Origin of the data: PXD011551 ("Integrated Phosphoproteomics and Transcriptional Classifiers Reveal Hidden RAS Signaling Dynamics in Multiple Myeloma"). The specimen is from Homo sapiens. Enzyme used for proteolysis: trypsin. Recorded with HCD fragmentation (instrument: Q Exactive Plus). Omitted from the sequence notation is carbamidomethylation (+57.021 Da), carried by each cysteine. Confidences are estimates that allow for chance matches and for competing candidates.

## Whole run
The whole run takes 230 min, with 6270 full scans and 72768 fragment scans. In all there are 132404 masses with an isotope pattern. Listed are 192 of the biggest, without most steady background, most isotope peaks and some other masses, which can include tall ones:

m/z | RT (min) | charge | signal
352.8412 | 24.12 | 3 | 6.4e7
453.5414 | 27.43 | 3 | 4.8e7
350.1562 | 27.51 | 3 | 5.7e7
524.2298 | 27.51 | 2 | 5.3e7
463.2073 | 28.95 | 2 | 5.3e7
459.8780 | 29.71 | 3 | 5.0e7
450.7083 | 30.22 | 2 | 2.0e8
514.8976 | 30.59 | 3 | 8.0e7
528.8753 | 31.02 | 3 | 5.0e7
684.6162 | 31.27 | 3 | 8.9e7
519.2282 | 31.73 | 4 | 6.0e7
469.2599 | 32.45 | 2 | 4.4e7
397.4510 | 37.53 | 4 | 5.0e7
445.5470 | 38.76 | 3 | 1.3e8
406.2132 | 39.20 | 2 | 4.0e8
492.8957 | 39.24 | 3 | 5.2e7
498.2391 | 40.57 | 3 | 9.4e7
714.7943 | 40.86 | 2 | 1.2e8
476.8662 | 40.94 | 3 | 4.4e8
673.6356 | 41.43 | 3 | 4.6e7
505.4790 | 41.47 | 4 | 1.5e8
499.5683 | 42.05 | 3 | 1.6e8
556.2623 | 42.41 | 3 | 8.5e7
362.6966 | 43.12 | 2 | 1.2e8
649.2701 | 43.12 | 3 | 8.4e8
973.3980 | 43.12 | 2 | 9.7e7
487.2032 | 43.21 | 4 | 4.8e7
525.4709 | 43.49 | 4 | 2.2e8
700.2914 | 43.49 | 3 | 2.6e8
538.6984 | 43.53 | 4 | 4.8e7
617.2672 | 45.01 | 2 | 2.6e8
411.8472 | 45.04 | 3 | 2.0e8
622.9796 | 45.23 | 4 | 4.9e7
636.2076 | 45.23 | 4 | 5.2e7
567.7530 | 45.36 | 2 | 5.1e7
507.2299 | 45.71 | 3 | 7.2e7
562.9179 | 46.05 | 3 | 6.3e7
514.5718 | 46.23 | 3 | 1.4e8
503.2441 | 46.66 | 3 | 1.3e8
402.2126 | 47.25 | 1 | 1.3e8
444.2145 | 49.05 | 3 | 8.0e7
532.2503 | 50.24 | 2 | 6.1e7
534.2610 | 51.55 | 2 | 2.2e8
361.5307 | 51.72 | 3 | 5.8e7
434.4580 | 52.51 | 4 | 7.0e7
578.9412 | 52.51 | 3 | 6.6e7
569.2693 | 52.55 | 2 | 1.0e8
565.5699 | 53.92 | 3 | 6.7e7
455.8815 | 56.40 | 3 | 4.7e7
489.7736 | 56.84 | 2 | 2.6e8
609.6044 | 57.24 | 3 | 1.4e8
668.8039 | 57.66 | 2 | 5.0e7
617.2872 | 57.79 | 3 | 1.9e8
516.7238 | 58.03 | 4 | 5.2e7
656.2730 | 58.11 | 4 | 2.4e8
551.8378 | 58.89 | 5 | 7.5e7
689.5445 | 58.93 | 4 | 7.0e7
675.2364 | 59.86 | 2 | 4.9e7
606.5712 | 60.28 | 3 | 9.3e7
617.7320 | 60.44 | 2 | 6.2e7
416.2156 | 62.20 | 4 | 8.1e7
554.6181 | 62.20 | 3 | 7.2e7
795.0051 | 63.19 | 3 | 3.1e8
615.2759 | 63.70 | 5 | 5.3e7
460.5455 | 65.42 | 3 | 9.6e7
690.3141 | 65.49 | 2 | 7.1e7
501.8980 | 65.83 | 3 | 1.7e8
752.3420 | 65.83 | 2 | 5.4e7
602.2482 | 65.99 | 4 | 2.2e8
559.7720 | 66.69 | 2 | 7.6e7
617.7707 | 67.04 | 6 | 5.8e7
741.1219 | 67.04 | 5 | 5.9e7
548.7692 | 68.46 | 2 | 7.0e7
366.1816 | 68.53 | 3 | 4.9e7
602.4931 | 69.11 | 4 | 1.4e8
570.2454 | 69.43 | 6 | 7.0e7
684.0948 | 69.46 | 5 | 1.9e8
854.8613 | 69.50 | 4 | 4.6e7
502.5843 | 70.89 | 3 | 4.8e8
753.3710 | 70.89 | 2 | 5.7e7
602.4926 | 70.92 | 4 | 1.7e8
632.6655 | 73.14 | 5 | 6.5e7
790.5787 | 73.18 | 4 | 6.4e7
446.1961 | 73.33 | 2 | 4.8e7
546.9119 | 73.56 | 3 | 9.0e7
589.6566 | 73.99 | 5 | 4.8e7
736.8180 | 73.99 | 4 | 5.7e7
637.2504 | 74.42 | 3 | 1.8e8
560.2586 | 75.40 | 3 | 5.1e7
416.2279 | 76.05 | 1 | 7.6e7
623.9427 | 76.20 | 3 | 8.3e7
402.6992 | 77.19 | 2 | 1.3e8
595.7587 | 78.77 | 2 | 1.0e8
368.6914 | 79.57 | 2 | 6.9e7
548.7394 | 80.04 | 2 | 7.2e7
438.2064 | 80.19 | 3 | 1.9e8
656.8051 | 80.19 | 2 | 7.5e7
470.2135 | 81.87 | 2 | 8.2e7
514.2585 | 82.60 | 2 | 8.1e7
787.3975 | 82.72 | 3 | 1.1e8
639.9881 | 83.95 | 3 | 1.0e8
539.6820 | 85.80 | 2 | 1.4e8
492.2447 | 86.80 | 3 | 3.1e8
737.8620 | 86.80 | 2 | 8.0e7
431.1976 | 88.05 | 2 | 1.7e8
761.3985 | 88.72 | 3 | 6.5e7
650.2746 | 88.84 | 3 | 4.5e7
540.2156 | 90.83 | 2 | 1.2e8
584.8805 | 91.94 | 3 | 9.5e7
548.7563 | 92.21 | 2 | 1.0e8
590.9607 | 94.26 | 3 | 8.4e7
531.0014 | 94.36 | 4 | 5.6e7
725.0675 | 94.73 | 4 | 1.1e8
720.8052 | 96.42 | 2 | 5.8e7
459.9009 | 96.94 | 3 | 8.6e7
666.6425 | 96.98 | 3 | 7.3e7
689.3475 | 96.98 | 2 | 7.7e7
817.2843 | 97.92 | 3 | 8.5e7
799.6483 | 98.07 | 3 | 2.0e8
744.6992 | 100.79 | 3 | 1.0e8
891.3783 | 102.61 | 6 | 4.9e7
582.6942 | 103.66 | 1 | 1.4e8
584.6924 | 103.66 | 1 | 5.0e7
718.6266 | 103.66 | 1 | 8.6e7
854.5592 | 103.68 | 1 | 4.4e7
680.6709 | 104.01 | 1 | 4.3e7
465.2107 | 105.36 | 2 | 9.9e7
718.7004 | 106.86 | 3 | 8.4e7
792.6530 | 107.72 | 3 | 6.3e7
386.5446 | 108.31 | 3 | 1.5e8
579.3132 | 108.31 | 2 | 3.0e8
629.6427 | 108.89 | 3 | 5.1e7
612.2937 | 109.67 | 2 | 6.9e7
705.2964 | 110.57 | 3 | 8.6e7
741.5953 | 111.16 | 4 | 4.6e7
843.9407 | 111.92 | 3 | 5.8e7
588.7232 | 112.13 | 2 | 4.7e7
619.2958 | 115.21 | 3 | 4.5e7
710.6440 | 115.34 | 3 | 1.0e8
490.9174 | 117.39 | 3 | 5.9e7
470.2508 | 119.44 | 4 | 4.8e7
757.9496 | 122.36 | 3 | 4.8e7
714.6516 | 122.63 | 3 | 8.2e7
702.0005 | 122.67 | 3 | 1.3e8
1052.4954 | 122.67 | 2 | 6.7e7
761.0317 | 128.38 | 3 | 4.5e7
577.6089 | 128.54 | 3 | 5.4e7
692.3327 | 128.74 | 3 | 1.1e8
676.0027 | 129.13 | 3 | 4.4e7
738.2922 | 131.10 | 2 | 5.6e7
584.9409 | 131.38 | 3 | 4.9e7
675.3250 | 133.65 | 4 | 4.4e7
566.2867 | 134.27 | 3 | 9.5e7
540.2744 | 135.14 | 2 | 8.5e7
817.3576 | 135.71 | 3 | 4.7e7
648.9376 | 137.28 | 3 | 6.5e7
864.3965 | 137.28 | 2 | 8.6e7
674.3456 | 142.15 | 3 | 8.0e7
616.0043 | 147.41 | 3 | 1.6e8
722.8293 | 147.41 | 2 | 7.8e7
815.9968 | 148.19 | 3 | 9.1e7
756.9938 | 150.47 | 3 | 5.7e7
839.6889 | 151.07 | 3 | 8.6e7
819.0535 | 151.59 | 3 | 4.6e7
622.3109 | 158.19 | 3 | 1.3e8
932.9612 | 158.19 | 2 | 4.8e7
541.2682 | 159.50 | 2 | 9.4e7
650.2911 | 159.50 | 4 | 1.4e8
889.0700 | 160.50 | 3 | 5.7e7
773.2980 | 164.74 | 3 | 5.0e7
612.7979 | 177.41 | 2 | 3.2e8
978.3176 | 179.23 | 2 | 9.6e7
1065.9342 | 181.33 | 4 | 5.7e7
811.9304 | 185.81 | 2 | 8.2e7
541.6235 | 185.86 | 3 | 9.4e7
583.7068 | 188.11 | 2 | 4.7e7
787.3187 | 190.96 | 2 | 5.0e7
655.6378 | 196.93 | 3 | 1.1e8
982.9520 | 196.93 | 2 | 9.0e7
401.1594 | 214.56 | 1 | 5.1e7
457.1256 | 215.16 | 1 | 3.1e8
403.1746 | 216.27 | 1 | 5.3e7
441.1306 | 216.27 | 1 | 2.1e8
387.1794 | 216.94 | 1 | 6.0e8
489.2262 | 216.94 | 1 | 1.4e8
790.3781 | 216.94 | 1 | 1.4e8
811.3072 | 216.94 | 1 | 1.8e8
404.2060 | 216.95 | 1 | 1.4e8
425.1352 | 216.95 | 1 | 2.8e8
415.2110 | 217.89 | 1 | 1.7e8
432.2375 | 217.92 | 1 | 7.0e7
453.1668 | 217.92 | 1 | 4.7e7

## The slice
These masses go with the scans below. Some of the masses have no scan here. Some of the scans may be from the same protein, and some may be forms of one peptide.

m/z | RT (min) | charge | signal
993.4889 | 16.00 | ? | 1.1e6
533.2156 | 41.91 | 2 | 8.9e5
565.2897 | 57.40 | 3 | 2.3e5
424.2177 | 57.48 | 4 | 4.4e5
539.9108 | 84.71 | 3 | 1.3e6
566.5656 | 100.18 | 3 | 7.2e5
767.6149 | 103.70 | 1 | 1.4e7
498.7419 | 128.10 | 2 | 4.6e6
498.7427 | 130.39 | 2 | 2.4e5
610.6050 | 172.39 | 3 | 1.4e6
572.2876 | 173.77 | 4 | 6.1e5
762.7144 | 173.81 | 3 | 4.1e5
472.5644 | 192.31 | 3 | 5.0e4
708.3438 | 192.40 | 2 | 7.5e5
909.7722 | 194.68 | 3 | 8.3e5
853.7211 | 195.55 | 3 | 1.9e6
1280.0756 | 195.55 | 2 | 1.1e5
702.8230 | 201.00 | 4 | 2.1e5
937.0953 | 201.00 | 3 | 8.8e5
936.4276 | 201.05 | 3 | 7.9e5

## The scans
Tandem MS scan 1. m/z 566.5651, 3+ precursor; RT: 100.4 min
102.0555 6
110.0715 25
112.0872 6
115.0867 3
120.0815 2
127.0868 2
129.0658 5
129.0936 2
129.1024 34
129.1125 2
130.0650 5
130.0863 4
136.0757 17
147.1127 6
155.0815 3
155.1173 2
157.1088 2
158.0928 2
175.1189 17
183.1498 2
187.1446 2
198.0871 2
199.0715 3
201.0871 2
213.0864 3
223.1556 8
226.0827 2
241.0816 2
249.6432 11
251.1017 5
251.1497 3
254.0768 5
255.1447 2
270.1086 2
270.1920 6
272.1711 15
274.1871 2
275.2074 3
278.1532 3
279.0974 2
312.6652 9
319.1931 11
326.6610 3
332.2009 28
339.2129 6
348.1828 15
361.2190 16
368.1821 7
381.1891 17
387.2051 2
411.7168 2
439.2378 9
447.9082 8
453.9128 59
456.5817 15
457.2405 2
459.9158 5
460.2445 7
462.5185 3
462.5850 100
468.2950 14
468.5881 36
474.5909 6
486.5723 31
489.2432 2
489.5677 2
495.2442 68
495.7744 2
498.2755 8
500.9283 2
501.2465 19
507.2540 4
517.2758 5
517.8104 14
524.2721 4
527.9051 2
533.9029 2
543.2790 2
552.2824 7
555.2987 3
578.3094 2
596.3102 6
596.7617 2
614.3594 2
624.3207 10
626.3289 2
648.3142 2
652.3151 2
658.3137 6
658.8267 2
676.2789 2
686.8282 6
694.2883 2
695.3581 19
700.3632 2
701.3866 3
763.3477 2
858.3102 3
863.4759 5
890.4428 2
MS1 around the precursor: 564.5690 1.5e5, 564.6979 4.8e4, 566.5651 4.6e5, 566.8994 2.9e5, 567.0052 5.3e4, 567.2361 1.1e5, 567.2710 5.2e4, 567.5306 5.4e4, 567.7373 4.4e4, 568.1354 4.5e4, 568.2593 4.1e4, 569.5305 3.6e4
Assignment: RLS[Phospho]STS[Phospho]LAS[Phospho]GHSVR
Est. probability: 35%
Close rivals: RLS[Phospho]S[Phospho]TSLAS[Phospho]GHSVR (20%); RLS[Phospho]ST[Phospho]SLAS[Phospho]GHSVR (15%); RLSS[Phospho]TS[Phospho]LAS[Phospho]GHSVR (10%); none of these (20%)
Peak identities (best match): 110.0715 is immonium H, 112.0872 is immonium R-17, 127.0868 is b2-17^2, 129.1125 is a1, 157.1088 is y1-18, 158.0928 is y1-17, 175.1189 is y1, 249.6432 is y4^2, 270.1920 is b2, 274.1871 is y2, 278.1532 is y5^2, 312.6652 is y6-98^2, 339.2129 is b3-98, 348.1828 is y7-98^2, 361.2190 is y3, 498.2755 is y4, 533.9029 is parent-98^3, 555.2987 is y5, 624.3207 is y6-98, 694.2883 is b6-98, 695.3581 is y7-98

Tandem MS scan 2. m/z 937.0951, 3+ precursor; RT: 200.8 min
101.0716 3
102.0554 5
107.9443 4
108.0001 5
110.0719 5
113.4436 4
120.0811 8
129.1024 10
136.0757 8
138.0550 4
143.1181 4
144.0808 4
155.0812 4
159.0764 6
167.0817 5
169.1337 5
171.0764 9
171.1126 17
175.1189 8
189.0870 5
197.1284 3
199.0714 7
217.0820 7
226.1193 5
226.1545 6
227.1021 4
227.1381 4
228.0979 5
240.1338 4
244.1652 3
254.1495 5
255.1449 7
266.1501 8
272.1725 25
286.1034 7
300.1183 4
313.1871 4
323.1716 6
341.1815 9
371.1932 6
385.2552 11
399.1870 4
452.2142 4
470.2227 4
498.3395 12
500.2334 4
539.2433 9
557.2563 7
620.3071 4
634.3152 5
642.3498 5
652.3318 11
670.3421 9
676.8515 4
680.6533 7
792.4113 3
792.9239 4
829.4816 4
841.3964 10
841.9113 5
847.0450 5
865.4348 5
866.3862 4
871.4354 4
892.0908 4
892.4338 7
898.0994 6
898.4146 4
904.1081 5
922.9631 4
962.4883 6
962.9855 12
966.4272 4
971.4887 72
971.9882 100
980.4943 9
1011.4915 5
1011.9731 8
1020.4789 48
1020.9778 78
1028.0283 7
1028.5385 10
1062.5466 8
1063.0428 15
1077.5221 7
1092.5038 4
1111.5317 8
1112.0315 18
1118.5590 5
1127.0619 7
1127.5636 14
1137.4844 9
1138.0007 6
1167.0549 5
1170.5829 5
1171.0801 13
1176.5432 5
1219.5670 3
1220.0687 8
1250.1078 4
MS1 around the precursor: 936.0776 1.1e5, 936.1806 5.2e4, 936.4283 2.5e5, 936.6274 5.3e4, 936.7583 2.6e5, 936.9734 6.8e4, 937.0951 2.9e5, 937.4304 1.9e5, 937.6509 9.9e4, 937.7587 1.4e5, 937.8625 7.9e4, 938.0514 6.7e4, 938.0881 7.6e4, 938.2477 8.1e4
Assignment: LGTSES[Phospho]LPCTAEELSRS[Phospho]TTELLPR with an M+2 precursor
Est. probability: 45%
Close rivals: LGTSES[Phospho]LPCTAEELS[Phospho]RSTTELLPR with an M+2 precursor (40%); LGTSES[Phospho]LPCTAEELSRST[Phospho]TELLPR with an M+2 precursor (5%); LGTSES[Phospho]LPCTAEELSRSTT[Phospho]ELLPR with an M+2 precursor (5%)
Peak identities (best match): 102.0554 is immonium E, 143.1181 is a2, 171.1126 is b2, 175.1189 is y1, 244.1652 is a3, 254.1495 is b3-18, 255.1449 is y2-17, 272.1725 is y2, 341.1815 is b4-18, 385.2552 is y3, 470.2227 is b5-18, 498.3395 is y4, 557.2563 is b6-98, 620.3071 is y10^2, 670.3421 is b7-98, 676.8515 is y11^2, 829.4816 is y7, 922.9631 is y16-98^2, 971.4887 is y17-98^2, 971.9882 is y17-98^2+i, 1011.9731 is y17-17^2, 1020.4789 is y17^2, 1020.9778 is y17^2+i, 1028.0283 is y18-98^2, 1028.5385 is y18-98^2+i, 1111.5317 is y19-98^2, 1112.0315 is y19-98^2+i, 1219.5670 is b22-98^2, 1220.0687 is b22-98^2+i

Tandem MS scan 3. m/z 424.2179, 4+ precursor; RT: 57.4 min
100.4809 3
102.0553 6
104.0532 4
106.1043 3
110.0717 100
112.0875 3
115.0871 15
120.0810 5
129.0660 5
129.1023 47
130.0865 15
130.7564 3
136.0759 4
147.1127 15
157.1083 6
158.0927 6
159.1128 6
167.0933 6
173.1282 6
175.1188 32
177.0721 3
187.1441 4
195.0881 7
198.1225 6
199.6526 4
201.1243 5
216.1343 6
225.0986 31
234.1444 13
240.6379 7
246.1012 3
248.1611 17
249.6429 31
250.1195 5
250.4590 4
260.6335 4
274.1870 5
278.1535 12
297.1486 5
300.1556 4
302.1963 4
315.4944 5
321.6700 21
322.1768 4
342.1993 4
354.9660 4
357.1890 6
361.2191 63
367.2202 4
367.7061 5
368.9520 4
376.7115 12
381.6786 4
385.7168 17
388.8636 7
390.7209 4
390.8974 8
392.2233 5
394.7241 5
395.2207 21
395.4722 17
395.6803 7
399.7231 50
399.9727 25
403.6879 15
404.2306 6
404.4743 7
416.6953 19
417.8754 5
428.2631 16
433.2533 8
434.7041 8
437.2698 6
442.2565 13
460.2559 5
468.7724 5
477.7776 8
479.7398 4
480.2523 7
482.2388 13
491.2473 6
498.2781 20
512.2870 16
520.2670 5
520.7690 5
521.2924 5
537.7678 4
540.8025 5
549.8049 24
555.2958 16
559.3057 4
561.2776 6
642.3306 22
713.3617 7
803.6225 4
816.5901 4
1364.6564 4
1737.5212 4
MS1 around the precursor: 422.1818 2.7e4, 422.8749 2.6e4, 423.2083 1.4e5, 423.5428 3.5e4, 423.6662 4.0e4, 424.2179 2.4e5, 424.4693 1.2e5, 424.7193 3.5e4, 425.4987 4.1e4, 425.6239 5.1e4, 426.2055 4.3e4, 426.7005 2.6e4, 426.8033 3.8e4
Assignment: RRLS[Phospho]STSLASGHSVR
Est. probability: 95%
Close rivals: none close
Peak identities: 110.0717 is immonium H, 112.0875 is immonium R-17, 157.1083 is b2^2, 158.0927 is y1-17, 167.0933 is int(GH-28), 173.1282 is int(SL-28), 175.1188 is y1, 195.0881 is int(GH), 201.1243 is int(SL), 225.0986 is int(HS), 240.6379 is y4-18^2, 248.1611 is b4-98^2, 249.6429 is y4^2, 274.1870 is y2, 278.1535 is y5^2, 297.1486 is b4^2, 321.6700 is y6^2, 342.1993 is b6-98^2, 357.1890 is y7^2, 361.2191 is y3, 385.7168 is b7-98^2, 399.7231 is parent-98^4, 399.9727 is parent-98^4+i, 434.7041 is b7^2, 442.2565 is b8-98^2, 477.7776 is b9-98^2, 482.2388 is b8-18^2, 491.2473 is b8^2, 498.2781 is y4, 521.2924 is b10-98^2, 549.8049 is b11-98^2, 555.2958 is y5, 561.2776 is b10-18^2, 642.3306 is y6, 713.3617 is y7

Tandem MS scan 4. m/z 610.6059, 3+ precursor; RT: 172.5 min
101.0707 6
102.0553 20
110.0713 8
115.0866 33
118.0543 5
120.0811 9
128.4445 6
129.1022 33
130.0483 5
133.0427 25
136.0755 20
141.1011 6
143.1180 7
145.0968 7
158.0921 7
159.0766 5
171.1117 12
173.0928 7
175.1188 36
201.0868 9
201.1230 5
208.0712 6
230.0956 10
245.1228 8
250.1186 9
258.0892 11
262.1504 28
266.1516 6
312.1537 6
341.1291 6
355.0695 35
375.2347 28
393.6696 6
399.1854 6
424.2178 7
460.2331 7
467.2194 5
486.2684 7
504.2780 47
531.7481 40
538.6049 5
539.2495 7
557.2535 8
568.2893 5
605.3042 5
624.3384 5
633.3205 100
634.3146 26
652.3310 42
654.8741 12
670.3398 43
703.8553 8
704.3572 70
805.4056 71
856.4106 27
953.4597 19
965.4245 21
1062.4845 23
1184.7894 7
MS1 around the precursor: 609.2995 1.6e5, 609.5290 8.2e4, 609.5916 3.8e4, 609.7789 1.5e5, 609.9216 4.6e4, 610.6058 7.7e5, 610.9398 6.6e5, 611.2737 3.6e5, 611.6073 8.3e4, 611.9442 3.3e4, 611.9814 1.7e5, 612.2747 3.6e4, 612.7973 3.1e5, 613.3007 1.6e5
Assignment: LGTSES[Phospho]LPCTAEELSR
Est. probability: 45%
Close rivals: LGTS[Phospho]ESLPCTAEELSR (35%); LGT[Phospho]SESLPCTAEELSR (15%)
Peak identities (best match): 102.0553 is immonium E, 133.0427 is immonium C(cam), 143.1180 is a2, 145.0968 is int(TA-28), 158.0921 is y1-17, 159.0766 is int(GT), 171.1117 is b2, 173.0928 is int(TA), 175.1188 is y1, 201.0868 is int(AE), 201.1230 is int(LS), 230.0956 is int(PC-28), 245.1228 is y2-17, 258.0892 is int(PC), 262.1504 is y2, 375.2347 is y3, 486.2684 is y4-18, 504.2780 is y4, 531.7481 is y9^2, 557.2535 is b6-98, 633.3205 is y5, 670.3398 is b7-98, 704.3572 is y6, 805.4056 is y7, 1062.4845 is y9

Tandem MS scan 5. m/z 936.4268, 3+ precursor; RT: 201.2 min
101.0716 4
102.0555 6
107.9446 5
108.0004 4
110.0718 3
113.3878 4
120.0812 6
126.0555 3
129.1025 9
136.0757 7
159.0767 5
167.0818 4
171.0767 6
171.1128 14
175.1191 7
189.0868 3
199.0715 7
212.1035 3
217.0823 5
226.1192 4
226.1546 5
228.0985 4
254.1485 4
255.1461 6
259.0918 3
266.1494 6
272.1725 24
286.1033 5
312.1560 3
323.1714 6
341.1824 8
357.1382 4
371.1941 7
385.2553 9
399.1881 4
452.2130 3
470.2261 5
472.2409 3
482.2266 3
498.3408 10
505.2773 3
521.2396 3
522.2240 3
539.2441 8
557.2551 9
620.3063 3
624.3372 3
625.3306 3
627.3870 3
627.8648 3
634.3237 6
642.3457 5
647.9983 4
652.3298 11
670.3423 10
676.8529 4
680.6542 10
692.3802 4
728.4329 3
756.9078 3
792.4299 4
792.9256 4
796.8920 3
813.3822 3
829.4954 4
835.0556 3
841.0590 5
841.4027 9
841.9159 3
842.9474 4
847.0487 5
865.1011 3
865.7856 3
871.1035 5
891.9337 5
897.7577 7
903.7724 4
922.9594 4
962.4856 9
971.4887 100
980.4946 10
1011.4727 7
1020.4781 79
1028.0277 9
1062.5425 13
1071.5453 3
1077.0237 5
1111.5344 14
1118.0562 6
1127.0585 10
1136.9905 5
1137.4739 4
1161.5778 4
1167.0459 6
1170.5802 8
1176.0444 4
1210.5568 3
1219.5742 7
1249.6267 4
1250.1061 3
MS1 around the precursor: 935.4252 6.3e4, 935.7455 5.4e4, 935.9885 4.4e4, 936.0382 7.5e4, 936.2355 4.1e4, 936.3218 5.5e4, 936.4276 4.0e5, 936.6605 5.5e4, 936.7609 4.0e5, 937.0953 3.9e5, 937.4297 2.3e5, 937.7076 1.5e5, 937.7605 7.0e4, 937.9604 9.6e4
Assignment: LGTSES[Phospho]LPCTAEELS[Phospho]RSTTELLPR
Est. probability: 40%
Close rivals: LGTSES[Phospho]LPCTAEELSRS[Phospho]TTELLPR (35%); LGTSES[Phospho]LPCTAEELSRST[Phospho]TELLPR (20%)
Peak identities (best match): 102.0555 is immonium E, 159.0767 is int(GT), 171.0767 is int(TS-18), 171.1128 is b2, 175.1191 is y1, 189.0868 is int(TS), 199.0715 is int(SE-18), 217.0823 is int(SE), 254.1485 is b3-18, 255.1461 is y2-17, 259.0918 is int(EE), 272.1725 is y2, 341.1824 is b4-18, 385.2553 is y3, 470.2261 is b5-18, 498.3408 is y4, 557.2551 is b6-98, 620.3063 is y10^2, 627.3870 is y5, 627.8648 is y11-98^2, 670.3423 is b7-98, 676.8529 is y11^2, 692.3802 is y12-98^2, 728.4329 is y6, 756.9078 is y13-98^2, 792.4299 is y14-98^2, 792.9256 is y14-98^2+i, 796.8920 is y13-18^2, 841.4027 is y14^2, 842.9474 is y15-98^2, 891.9337 is y15^2, 903.7724 is parent-98^3, 922.9594 is y16-98^2, 971.4887 is y17-98^2, 1011.4727 is y17-18^2, 1020.4781 is y17^2, 1028.0277 is y18-98^2, 1077.0237 is y18^2, 1111.5344 is y19-98^2, 1176.0444 is y20-98^2, 1219.5742 is b22-98^2

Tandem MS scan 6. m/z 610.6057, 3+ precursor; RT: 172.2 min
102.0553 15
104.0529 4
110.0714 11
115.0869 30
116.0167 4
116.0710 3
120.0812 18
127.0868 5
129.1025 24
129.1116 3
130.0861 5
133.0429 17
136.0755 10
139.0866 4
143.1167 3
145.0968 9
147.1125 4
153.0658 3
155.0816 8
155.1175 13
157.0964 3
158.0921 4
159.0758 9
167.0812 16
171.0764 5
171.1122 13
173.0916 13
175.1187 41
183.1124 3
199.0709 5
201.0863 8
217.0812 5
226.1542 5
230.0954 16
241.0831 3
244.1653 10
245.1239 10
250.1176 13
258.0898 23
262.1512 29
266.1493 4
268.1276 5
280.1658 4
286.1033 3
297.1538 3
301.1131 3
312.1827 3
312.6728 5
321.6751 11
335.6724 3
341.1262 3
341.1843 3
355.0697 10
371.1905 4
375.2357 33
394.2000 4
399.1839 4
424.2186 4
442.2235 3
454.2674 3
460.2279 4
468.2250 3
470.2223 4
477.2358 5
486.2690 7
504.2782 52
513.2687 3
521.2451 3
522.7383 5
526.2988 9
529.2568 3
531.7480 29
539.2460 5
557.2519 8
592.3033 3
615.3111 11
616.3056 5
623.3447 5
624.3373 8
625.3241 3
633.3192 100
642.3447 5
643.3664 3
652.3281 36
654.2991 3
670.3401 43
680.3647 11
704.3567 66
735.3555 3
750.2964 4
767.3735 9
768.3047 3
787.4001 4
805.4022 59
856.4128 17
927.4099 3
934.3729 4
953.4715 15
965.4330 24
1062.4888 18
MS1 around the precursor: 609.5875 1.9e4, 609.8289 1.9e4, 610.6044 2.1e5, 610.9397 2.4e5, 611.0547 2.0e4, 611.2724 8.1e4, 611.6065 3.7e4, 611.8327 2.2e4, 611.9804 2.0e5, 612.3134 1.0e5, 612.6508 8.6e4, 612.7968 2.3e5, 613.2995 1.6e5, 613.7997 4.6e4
Assignment: LGTS[Phospho]ESLPCTAEELSR
Est. probability: 45%
Close rivals: LGTSES[Phospho]LPCTAEELSR (40%); LGT[Phospho]SESLPCTAEELSR (15%)
Peak identities (best match): 102.0553 is immonium E, 129.1116 is immonium R, 133.0429 is immonium C(cam), 143.1167 is a2, 145.0968 is int(TA-28), 155.0816 is int(TA-18), 158.0921 is y1-17, 159.0758 is int(GT), 171.1122 is b2, 173.0916 is int(TA), 175.1187 is y1, 199.0709 is int(ES-18), 201.0863 is int(AE), 217.0812 is int(ES), 230.0954 is int(PC-28), 244.1653 is a3, 245.1239 is y2-17, 258.0898 is int(PC), 262.1512 is y2, 341.1843 is b4-98, 375.2357 is y3, 394.2000 is y7-18^2, 470.2223 is b5-98, 486.2690 is y4-18, 504.2782 is y4, 522.7383 is y9-18^2, 531.7480 is y9^2, 557.2519 is b6-98, 615.3111 is y5-18, 633.3192 is y5, 670.3401 is b7-98, 704.3567 is y6, 787.4001 is y7-18, 805.4022 is y7, 965.4330 is y8, 1062.4888 is y9

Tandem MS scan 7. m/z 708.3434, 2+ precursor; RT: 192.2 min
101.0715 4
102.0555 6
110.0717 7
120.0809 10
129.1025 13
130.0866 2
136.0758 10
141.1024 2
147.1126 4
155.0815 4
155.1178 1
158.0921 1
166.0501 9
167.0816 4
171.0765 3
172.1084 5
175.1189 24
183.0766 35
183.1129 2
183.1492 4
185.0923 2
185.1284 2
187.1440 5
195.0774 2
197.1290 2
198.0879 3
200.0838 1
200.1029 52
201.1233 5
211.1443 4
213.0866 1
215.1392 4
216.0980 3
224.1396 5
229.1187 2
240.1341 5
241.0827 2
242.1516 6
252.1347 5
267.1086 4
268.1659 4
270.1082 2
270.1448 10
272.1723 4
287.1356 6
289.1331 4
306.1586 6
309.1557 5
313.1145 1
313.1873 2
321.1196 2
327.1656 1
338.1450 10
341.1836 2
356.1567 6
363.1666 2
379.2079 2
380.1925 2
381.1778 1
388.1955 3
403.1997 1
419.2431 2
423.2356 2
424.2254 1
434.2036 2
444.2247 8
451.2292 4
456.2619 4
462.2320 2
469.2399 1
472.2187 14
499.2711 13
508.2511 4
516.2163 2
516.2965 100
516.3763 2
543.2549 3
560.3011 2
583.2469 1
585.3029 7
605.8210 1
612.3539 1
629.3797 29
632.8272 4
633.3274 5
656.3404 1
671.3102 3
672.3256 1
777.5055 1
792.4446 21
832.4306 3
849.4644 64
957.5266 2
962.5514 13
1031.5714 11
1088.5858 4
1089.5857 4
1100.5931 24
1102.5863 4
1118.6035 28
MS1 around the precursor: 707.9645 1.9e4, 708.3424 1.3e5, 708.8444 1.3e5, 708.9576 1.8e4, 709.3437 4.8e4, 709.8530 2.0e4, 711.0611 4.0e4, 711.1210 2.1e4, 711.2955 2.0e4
Assignment: AQSS[Phospho]LGYIPLMR
Est. probability: 99%
Close rivals: none close
Peak identities: 101.0715 is immonium Q, 136.0758 is immonium Y, 158.0921 is y1-17, 172.1084 is a2, 175.1189 is y1, 183.0766 is b2-17, 183.1492 is int(IP-28), 198.0879 is int(QS-18), 200.1029 is b2, 211.1443 is int(IP), 216.0980 is int(QS), 270.1082 is b3-17, 287.1356 is b3, 289.1331 is y2-17, 306.1586 is y2, 356.1567 is b4-98, 419.2431 is y3, 469.2399 is b5-98, 499.2711 is y4-17, 516.2965 is y4, 612.3539 is y5-17, 629.3797 is y5, 792.4446 is y6, 832.4306 is y7-17, 849.4644 is y7, 962.5514 is y8, 1031.5714 is y9-98, 1118.6035 is y10-98

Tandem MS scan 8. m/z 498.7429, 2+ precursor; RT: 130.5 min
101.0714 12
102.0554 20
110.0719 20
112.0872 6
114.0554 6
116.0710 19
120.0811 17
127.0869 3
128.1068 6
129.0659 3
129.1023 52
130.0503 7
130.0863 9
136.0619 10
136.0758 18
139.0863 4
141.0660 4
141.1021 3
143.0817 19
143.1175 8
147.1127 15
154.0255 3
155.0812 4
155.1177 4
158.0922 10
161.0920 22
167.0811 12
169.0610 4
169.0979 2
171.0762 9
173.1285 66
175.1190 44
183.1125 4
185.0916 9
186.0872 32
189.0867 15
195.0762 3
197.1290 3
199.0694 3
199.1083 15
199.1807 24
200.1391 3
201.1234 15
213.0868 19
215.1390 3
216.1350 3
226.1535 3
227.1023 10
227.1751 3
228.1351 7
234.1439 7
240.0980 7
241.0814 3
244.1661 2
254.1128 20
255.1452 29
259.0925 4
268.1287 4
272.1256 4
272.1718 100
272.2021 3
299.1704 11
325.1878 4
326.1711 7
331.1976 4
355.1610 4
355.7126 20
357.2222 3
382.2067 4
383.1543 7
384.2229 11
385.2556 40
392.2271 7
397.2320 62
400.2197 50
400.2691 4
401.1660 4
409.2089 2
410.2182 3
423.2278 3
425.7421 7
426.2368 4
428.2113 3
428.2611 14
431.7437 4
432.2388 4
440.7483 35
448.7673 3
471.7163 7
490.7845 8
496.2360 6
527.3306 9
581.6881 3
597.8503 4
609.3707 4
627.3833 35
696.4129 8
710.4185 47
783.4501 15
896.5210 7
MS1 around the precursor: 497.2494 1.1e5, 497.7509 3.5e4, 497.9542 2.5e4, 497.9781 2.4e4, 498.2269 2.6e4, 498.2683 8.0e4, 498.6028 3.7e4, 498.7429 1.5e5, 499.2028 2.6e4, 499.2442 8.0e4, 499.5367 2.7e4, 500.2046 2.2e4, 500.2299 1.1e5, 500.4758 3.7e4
Assignment: STT[Phospho]ELLPR
Est. probability: 99%
Close rivals: none close
Peak identities: 102.0554 is immonium E, 112.0872 is immonium R-17, 158.0922 is y1-17, 161.0920 is a2, 171.0762 is b2-18, 175.1190 is y1, 189.0867 is b2, 255.1452 is y2-17, 272.1256 is b3-98, 272.1718 is y2, 355.7126 is y6-98^2, 385.2556 is y3, 401.1660 is b4-98, 609.3707 is y5-18, 627.3833 is y5, 710.4185 is y6-98

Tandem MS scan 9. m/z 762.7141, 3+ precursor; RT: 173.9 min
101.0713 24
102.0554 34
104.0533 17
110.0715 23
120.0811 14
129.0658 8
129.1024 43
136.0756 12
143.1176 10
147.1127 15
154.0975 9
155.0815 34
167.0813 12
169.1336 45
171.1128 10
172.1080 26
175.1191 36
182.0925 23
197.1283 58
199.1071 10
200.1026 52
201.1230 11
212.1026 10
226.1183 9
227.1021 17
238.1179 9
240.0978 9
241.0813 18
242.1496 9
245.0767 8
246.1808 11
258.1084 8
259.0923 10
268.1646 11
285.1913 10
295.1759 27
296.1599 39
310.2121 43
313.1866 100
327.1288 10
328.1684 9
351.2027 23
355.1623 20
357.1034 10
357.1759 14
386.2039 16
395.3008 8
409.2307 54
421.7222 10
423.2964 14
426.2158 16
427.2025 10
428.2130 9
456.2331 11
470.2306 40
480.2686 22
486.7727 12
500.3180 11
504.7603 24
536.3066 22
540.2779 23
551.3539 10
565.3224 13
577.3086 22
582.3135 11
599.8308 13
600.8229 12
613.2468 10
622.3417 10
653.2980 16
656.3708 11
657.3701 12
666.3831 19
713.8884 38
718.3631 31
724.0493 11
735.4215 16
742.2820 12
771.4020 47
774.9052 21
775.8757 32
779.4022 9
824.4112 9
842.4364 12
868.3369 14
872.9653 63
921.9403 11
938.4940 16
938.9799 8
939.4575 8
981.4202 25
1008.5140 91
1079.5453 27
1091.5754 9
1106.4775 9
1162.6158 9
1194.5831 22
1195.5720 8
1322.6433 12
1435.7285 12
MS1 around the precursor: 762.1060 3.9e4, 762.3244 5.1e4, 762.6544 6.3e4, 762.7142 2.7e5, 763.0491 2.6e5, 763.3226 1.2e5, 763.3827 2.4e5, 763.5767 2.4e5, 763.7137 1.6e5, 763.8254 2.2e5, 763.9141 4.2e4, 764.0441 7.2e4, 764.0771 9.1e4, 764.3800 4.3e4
Assignment: QALMPVILQDAPS[Phospho]APGHAPHR
Est. probability: 99%
Close rivals: none close
Peak identities: 101.0713 is a1, 104.0533 is immonium M, 110.0715 is immonium H, 155.0815 is int(PG), 169.1336 is int(PV-28), 172.1080 is a2, 175.1191 is y1, 182.0925 is b2-18, 197.1283 is int(PV), 200.1026 is b2, 226.1183 is int(APG), 242.1496 is int(LQ), 285.1913 is a3, 295.1759 is b3-18, 296.1599 is b3-17, 310.2121 is int(PVI), 313.1866 is b3, 328.1684 is int(MPV), 357.1759 is int(LQD), 386.2039 is y7^2, 409.2307 is y3, 421.7222 is y8^2, 423.2964 is int(PVIL), 426.2158 is b4-18, 427.2025 is b4-17, 428.2130 is int(LQDA), 456.2331 is y9-98^2, 480.2686 is y4, 504.7603 is y10-98^2, 540.2779 is y11-98^2, 551.3539 is int(PVILQ), 622.3417 is b6-18, 666.3831 is int(PVILQD), 718.3631 is y14-98^2, 735.4215 is b7-18, 771.4020 is y7, 774.9052 is y15-98^2, 842.4364 is y8, 872.9653 is y17-98^2, 938.4940 is y18-98^2, 939.4575 is b18^2, 1008.5140 is y10-98, 1079.5453 is y20^2, 1106.4775 is y10, 1194.5831 is y12-98, 1322.6433 is y13-98, 1435.7285 is y14-98

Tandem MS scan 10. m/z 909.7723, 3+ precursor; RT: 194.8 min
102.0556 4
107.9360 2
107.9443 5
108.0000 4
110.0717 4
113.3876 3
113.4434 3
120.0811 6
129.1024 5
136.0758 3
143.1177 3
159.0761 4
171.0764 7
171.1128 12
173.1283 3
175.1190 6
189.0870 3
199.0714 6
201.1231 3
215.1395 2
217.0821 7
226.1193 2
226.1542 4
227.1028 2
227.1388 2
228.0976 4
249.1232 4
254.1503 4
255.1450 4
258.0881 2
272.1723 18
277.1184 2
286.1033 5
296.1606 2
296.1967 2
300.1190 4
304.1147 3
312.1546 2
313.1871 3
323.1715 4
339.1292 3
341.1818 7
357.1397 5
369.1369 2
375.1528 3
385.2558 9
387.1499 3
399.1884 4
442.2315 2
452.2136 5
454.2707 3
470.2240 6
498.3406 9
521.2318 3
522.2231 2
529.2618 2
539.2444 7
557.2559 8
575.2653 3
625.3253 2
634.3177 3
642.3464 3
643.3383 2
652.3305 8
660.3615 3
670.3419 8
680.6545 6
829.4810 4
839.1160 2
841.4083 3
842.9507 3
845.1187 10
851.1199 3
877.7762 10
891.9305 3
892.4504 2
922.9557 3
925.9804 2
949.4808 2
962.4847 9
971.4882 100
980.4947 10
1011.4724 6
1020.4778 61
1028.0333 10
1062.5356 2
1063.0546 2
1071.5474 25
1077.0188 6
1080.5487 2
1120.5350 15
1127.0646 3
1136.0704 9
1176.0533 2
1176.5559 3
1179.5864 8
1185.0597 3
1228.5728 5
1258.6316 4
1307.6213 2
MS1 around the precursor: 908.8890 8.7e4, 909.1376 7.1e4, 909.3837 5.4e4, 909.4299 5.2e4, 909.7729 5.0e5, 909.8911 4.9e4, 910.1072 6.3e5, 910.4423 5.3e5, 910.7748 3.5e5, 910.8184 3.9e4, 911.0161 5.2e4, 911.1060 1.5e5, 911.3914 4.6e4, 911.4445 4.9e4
Assignment: LGTSESLPCTAEELSRS[Phospho]TTELLPR
Est. probability: 50%
Close rivals: LGTSESLPCTAEELS[Phospho]RSTTELLPR (35%); LGTSESLPCTAEELSRST[Phospho]TELLPR (5%); LGTSESLPCTAEELSRSTT[Phospho]ELLPR (5%)
Peak identities (best match): 102.0556 is immonium E, 143.1177 is a2, 159.0761 is int(GT), 171.0764 is int(TS-18), 171.1128 is b2, 173.1283 is int(SL-28), 175.1190 is y1, 189.0870 is int(TS), 199.0714 is int(SE-18), 201.1231 is int(SL), 217.0821 is int(SE), 254.1503 is b3-18, 255.1450 is y2-17, 272.1723 is y2, 286.1033 is int(SES-18), 304.1147 is int(SES), 341.1818 is b4-18, 375.1528 is int(GTSE), 385.2558 is y3, 470.2240 is b5-18, 498.3406 is y4, 557.2559 is b6-18, 575.2653 is b6, 670.3419 is b7-18, 829.4810 is y7, 841.4083 is y14^2, 842.9507 is y15-98^2, 891.9305 is y15^2, 922.9557 is y16-98^2, 971.4882 is y17-98^2, 1011.4724 is y17-18^2, 1020.4778 is y17^2, 1028.0333 is y18-98^2, 1071.5474 is y19-98^2, 1077.0188 is y18^2, 1120.5350 is y19^2, 1136.0704 is y20-98^2, 1176.0533 is y20-18^2, 1176.5559 is y20-17^2, 1179.5864 is b22-98^2, 1185.0597 is y20^2, 1228.5728 is b22^2, 1258.6316 is y23-98^2, 1307.6213 is y23^2

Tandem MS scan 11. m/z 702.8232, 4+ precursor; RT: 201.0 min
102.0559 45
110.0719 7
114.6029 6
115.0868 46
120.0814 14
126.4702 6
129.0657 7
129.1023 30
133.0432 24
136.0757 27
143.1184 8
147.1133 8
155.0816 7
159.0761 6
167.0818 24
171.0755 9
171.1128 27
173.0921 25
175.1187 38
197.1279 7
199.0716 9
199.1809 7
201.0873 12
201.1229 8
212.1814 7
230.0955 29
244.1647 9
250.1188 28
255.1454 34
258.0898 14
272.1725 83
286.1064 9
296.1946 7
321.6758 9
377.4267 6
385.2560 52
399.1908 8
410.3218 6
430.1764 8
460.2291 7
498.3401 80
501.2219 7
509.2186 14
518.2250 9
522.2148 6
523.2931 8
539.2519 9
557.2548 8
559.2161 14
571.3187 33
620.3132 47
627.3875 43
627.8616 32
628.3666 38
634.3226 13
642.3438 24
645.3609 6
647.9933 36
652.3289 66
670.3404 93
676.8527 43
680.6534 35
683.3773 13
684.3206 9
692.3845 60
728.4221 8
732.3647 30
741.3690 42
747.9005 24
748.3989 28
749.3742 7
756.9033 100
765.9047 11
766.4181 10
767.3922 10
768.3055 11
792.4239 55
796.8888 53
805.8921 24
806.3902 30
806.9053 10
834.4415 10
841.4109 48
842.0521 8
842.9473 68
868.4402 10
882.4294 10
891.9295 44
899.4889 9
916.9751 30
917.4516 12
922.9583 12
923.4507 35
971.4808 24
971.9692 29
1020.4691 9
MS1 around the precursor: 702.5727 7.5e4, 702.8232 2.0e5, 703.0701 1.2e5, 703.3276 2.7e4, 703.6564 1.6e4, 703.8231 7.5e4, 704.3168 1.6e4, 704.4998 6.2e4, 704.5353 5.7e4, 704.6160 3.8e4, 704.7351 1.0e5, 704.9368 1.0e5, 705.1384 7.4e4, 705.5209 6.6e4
Assignment: LGTS[Phospho]ESLPCTAEELSRS[Phospho]TTELLPR with an M+1 precursor
Est. probability: 20%
Close rivals: LGTSES[Phospho]LPCTAEELSRS[Phospho]TTELLPR with an M+1 precursor (15%); LGT[Phospho]SESLPCTAEELSRS[Phospho]TTELLPR with an M+1 precursor (15%); LGTS[Phospho]ESLPCTAEELS[Phospho]RSTTELLPR with an M+1 precursor (10%); none of these (40%)
Peak identities (best match): 102.0559 is immonium E, 133.0432 is immonium C(cam), 143.1184 is a2, 155.0816 is int(TA-18), 159.0761 is int(GT), 171.1128 is b2, 173.0921 is int(TA), 175.1187 is y1, 201.0873 is int(AE), 201.1229 is int(SL), 230.0955 is int(PC-28), 244.1647 is a3, 255.1454 is y2-17, 258.0898 is int(PC), 272.1725 is y2, 385.2560 is y3, 430.1764 is int(PCTA), 498.3401 is y4, 557.2548 is b6-98, 559.2161 is int(PCTAE), 571.3187 is y10-98^2, 620.3132 is y10^2, 627.3875 is y5, 627.8616 is y11-98^2, 628.3666 is y11-98^2+i, 670.3404 is b7-98, 676.8527 is y11^2, 680.6534 is y17^3, 692.3845 is y12-98^2, 728.4221 is y6, 732.3647 is y12-18^2, 741.3690 is y12^2, 756.9033 is y13-98^2, 767.3922 is b8-98, 768.3055 is b7, 792.4239 is y14-98^2, 796.8888 is y13-18^2, 805.8921 is y13^2, 806.3902 is y13^2+i, 841.4109 is y14^2, 842.9473 is y15-98^2, 891.9295 is y15^2, 922.9583 is y16-98^2, 971.4808 is y17-98^2, 971.9692 is y16^2, 1020.4691 is y17^2

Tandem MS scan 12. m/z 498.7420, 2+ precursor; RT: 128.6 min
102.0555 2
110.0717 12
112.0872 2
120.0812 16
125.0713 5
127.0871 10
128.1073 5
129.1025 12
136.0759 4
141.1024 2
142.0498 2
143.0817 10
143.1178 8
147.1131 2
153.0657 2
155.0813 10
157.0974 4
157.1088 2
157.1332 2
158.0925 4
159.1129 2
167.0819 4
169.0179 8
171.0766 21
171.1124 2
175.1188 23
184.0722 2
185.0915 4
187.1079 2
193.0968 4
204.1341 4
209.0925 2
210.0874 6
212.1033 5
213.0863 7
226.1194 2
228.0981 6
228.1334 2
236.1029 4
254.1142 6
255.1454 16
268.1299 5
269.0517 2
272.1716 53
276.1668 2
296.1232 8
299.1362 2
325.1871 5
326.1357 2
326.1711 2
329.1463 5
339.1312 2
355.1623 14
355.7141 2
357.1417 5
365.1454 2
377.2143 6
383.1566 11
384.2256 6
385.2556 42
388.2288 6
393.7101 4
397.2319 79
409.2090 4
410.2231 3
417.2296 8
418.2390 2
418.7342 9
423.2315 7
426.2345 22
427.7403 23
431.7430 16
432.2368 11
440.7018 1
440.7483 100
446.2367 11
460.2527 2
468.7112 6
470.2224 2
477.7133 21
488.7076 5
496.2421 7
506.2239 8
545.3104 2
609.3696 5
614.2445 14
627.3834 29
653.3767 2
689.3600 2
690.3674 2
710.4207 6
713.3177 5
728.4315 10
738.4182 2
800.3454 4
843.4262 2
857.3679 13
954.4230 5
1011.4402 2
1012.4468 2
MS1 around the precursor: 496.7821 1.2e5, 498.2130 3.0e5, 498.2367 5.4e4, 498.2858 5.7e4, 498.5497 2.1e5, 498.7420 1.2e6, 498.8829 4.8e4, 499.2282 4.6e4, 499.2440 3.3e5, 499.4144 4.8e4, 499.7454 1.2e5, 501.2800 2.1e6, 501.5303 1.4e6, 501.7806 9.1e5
Same precursor as scan 8, but 2 min earlier. A modification may sit on another residue here, which would move the fragments between the two sites. Shared peaks include that scan's y1, y2, y3 and y5.
Assignment: S[Phospho]TTELLPR
Est. probability: 55%
Close rivals: ST[Phospho]TELLPR (40%)
Peak identities (best match): 102.0555 is immonium E, 112.0872 is immonium R-17, 157.1088 is y1-18, 158.0925 is y1-17, 171.0766 is b2-98, 175.1188 is y1, 255.1454 is y2-17, 269.0517 is b2, 272.1716 is y2, 355.7141 is y6-18^2, 385.2556 is y3, 609.3696 is y5-18, 627.3834 is y5, 710.4207 is y6-18, 728.4315 is y6

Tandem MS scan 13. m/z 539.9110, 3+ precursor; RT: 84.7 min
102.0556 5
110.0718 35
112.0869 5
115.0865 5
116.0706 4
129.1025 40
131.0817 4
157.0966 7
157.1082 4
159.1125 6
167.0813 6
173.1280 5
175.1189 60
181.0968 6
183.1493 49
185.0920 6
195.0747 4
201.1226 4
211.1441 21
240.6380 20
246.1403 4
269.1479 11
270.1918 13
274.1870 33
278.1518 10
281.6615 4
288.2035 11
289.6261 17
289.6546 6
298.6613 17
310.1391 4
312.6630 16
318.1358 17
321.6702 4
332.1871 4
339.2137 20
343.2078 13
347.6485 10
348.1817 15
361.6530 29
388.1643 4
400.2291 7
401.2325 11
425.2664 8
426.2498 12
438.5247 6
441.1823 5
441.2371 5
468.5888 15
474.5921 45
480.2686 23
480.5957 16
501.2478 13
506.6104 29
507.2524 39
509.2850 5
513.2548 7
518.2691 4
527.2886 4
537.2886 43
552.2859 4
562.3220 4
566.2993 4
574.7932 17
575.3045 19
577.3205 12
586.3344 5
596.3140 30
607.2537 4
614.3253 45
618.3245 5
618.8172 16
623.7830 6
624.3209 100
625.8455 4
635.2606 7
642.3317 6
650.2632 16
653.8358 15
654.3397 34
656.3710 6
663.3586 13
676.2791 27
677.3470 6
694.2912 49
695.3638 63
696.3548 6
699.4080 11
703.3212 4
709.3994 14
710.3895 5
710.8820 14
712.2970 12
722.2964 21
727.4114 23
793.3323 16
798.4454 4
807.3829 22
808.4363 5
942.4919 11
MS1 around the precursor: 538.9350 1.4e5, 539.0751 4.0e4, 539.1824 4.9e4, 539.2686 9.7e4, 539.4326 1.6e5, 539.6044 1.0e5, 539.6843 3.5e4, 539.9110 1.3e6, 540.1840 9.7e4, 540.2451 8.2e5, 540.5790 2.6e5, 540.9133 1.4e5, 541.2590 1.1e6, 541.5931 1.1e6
Assignment: RLS[Phospho]STSLASGHS[Phospho]VR
Est. probability: 65%
Close rivals: RLSS[Phospho]TSLASGHS[Phospho]VR (25%); RLSST[Phospho]SLASGHS[Phospho]VR (5%)
Peak identities (best match): 110.0718 is immonium H, 112.0869 is immonium R-17, 157.1082 is y1-18, 173.1280 is int(SL-28), 175.1189 is y1, 201.1226 is int(SL), 240.6380 is y4-98^2, 269.1479 is y5-98^2, 270.1918 is b2, 274.1870 is y2, 289.6261 is y4^2, 312.6630 is y6-98^2, 318.1358 is y5^2, 339.2137 is b3-98, 343.2078 is y3-98, 347.6485 is b6-18^2, 348.1817 is y7-98^2, 361.6530 is y6^2, 388.1643 is y7-18^2, 426.2498 is b4-98, 441.1823 is y3, 480.2686 is y4-98, 507.2524 is parent-98^3, 527.2886 is b5-98, 537.2886 is y5-98, 607.2537 is b5-18, 614.3253 is b6-98, 623.7830 is b12-98^2, 624.3209 is y6-98, 635.2606 is y5, 694.2912 is b6-18, 695.3638 is y7-98, 712.2970 is b6, 722.2964 is y6, 727.4114 is b7-98, 793.3323 is y7, 798.4454 is b8-98, 807.3829 is b7-18, 808.4363 is y8-98, 942.4919 is b10-98

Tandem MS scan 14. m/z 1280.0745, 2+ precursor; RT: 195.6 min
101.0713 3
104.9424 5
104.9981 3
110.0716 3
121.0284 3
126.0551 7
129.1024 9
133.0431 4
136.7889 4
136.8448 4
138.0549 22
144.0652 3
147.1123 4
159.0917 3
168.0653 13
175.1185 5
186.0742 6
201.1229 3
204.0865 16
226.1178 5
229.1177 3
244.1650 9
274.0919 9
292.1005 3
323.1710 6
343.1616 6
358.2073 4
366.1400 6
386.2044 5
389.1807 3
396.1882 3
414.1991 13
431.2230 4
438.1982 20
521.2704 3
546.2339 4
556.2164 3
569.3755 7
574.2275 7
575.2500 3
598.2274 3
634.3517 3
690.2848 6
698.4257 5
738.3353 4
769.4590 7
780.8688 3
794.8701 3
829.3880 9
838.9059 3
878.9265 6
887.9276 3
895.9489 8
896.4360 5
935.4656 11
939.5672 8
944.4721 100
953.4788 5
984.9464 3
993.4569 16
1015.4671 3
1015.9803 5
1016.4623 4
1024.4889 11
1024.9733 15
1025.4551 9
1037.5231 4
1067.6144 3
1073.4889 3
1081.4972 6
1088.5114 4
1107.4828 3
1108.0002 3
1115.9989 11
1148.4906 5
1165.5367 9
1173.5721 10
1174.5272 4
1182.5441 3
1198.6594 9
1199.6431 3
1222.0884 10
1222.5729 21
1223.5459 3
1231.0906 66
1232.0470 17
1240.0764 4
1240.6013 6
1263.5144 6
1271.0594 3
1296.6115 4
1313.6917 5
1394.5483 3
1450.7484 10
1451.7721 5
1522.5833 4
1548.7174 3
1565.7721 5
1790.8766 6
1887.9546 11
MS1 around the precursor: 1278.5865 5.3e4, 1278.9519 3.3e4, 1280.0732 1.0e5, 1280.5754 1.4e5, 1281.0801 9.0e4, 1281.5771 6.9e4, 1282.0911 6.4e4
Assignment: DLGGACPPQDHDMQGLAERIS[Phospho]VL
Est. probability: 99%
Close rivals: none close
Peak identities: 101.0713 is immonium Q, 110.0716 is immonium H, 133.0431 is immonium C(cam), 201.1229 is a2, 226.1178 is int(PQ), 229.1177 is b2, 323.1710 is int(PPQ), 343.1616 is b4, 386.2044 is a5, 396.1882 is b5-18, 414.1991 is b5, 438.1982 is int(PPQD), 546.2339 is a6, 556.2164 is b6-18, 569.3755 is y5-98, 574.2275 is b6, 690.2848 is int(PPQDHD), 698.4257 is y6-98, 769.4590 is y7-98, 895.9489 is y16-98^2, 939.5672 is y9-98, 944.4721 is y17-98^2, 984.9464 is y17-17^2, 993.4569 is y17^2, 1024.4889 is y18-98^2, 1037.5231 is y9, 1067.6144 is y10-98, 1073.4889 is y18^2, 1081.4972 is b20^2, 1088.5114 is y20-98^2, 1115.9989 is b21-98^2, 1148.4906 is b11, 1165.5367 is b22-98^2, 1173.5721 is y22-98^2, 1198.6594 is y11-98, 1222.5729 is y22^2, 1231.0906 is parent-98^2, 1263.5144 is b12, 1271.0594 is parent-18^2, 1313.6917 is y12-98, 1394.5483 is b13, 1450.7484 is y13-98, 1522.5833 is b14, 1548.7174 is y13, 1565.7721 is y14-98, 1790.8766 is y16-98, 1887.9546 is y17-98

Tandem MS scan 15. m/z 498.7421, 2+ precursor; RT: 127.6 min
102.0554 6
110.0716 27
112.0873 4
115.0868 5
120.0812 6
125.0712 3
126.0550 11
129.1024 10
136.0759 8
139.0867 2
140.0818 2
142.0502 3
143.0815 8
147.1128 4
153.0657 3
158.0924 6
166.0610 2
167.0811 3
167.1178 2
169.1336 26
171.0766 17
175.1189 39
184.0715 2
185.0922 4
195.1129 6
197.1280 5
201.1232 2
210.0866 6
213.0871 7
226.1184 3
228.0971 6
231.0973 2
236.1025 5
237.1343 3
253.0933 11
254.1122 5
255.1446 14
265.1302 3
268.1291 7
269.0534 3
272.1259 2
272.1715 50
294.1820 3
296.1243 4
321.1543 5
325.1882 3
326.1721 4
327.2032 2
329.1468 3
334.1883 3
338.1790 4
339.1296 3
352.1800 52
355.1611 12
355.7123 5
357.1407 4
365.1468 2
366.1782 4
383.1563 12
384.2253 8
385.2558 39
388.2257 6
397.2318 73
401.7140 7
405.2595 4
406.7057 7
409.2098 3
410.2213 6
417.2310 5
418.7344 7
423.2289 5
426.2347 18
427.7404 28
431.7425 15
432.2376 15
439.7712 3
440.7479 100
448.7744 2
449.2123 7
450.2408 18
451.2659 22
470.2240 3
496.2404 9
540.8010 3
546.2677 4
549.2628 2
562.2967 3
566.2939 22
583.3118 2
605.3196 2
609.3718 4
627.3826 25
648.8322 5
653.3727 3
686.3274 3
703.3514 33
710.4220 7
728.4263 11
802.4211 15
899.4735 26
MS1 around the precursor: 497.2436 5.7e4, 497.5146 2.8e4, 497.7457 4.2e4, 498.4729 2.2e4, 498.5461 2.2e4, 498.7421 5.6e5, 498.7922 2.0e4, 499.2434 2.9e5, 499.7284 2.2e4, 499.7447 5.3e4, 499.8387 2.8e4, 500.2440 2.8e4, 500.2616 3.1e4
The same precursor as scan 8, but 3 min earlier. A modification may sit on another residue here, which would move the fragments between the two sites. Recurring here: scan 8's y1, y2, y3 and y5.
Assignment: S[Phospho]TTELLPR
Est. probability: 55%
Close rivals: ST[Phospho]TELLPR (40%)
Peak identities (best match): 102.0554 is immonium E, 112.0873 is immonium R-17, 158.0924 is y1-17, 171.0766 is b2-98, 175.1189 is y1, 255.1446 is y2-17, 269.0534 is b2, 272.1259 is b3-98, 272.1715 is y2, 355.7123 is y6-18^2, 385.2558 is y3, 609.3718 is y5-18, 627.3826 is y5, 710.4220 is y6-18, 728.4263 is y6

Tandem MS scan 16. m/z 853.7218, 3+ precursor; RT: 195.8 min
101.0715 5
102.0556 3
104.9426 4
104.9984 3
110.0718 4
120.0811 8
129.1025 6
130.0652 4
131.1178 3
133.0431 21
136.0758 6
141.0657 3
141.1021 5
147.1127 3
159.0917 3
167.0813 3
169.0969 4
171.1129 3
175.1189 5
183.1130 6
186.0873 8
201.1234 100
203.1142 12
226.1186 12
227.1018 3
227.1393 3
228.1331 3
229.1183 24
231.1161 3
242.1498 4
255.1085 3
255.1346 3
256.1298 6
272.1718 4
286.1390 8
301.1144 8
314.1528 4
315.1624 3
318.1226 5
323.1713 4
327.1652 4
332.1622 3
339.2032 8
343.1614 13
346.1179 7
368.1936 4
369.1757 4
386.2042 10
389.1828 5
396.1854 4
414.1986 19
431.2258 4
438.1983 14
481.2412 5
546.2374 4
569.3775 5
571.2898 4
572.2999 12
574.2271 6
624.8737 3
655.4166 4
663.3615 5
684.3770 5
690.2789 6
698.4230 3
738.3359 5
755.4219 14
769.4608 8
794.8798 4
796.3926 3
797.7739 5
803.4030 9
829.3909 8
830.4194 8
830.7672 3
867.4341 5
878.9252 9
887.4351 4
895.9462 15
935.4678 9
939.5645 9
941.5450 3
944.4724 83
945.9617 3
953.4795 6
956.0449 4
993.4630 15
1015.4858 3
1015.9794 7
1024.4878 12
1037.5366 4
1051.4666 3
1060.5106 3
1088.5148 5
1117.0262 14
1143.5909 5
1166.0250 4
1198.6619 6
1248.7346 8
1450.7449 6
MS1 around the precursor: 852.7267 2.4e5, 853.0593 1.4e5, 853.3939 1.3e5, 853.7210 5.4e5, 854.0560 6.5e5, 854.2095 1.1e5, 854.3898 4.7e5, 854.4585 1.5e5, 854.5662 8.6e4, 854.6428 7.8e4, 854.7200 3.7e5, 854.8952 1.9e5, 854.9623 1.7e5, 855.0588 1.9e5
The same neutral mass as scan 14, at another charge and at about the same time. The peaks in common include that scan's b2, b4, b5, b6, y9 and y17^2.
Assignment: DLGGACPPQDHDMQGLAERIS[Phospho]VL
Est. probability: 98%
Close rivals: none close
Peak identities: 101.0715 is immonium Q, 102.0556 is immonium E, 110.0718 is immonium H, 133.0431 is immonium C(cam), 171.1129 is int(LG), 186.0873 is int(QG), 201.1234 is a2, 226.1186 is int(PQ), 228.1331 is int(LGG), 229.1183 is b2, 242.1498 is int(GLA), 286.1390 is b3, 323.1713 is int(PPQ), 343.1614 is b4, 346.1179 is int(GGAC), 386.2042 is a5, 396.1854 is b5-18, 414.1986 is b5, 438.1983 is int(PPQD), 546.2374 is a6, 569.3775 is y5-98, 574.2271 is b6, 698.4230 is y6-98, 769.4608 is y7-98, 796.3926 is y6, 867.4341 is y7, 895.9462 is y16-98^2, 939.5645 is y9-98, 944.4724 is y17-98^2, 993.4630 is y17^2, 1024.4878 is y18-98^2, 1037.5366 is y9, 1088.5148 is y20-98^2, 1117.0262 is y21-98^2, 1166.0250 is y21^2, 1198.6619 is y11-98, 1450.7449 is y13-98

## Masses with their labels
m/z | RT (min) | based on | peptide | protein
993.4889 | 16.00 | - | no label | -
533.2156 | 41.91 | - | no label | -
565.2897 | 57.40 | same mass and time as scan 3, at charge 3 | RRLS[Phospho]STSLASGHSVR | PRKD2
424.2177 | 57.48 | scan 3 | RRLS[Phospho]STSLASGHSVR | PRKD2
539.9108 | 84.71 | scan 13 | RLS[Phospho]STSLASGHS[Phospho]VR (site uncertain) | PRKD2
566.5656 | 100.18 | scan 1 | RLS[Phospho]STS[Phospho]LAS[Phospho]GHSVR (site uncertain) | PRKD2
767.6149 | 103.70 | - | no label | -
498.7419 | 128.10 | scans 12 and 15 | S[Phospho]TTELLPR (site uncertain) | PRKD2
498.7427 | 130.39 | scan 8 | STT[Phospho]ELLPR | PRKD2
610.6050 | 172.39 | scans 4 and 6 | LGTSES[Phospho]LPCTAEELSR (site uncertain) | PRKD2
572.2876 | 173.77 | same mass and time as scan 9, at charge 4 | QALMPVILQDAPS[Phospho]APGHAPHR | PRKD2
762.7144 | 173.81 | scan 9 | QALMPVILQDAPS[Phospho]APGHAPHR | PRKD2
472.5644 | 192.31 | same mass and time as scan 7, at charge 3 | AQSS[Phospho]LGYIPLMR | PRKD2
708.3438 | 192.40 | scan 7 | AQSS[Phospho]LGYIPLMR | PRKD2
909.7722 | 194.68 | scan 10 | LGTSESLPCTAEELSRS[Phospho]TTELLPR (site uncertain) | PRKD2
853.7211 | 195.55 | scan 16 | DLGGACPPQDHDMQGLAERIS[Phospho]VL | PRKD2
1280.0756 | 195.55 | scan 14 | DLGGACPPQDHDMQGLAERIS[Phospho]VL | PRKD2
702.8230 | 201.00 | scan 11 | LGTS[Phospho]ESLPCTAEELSRS[Phospho]TTELLPR with an M+1 precursor (only a guess) | PRKD2, if the peptide is right
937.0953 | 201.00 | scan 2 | LGTSES[Phospho]LPCTAEELSRS[Phospho]TTELLPR with an M+2 precursor (site uncertain) | PRKD2
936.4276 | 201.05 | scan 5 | LGTSES[Phospho]LPCTAEELS[Phospho]RSTTELLPR (site uncertain) | PRKD2

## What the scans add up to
- Scans 1, 2, 3, 4, 5, 6, 7, 8, 9, 10, 12, 13, 14, 15 and 16: 8 peptides of Serine/threonine-protein kinase D2 (PRKD2, Q9BZL6). These scans cover residues 194-232, 372-383, 506-526 and 856-878 of its 878 residues. Scan 11 may belong here too.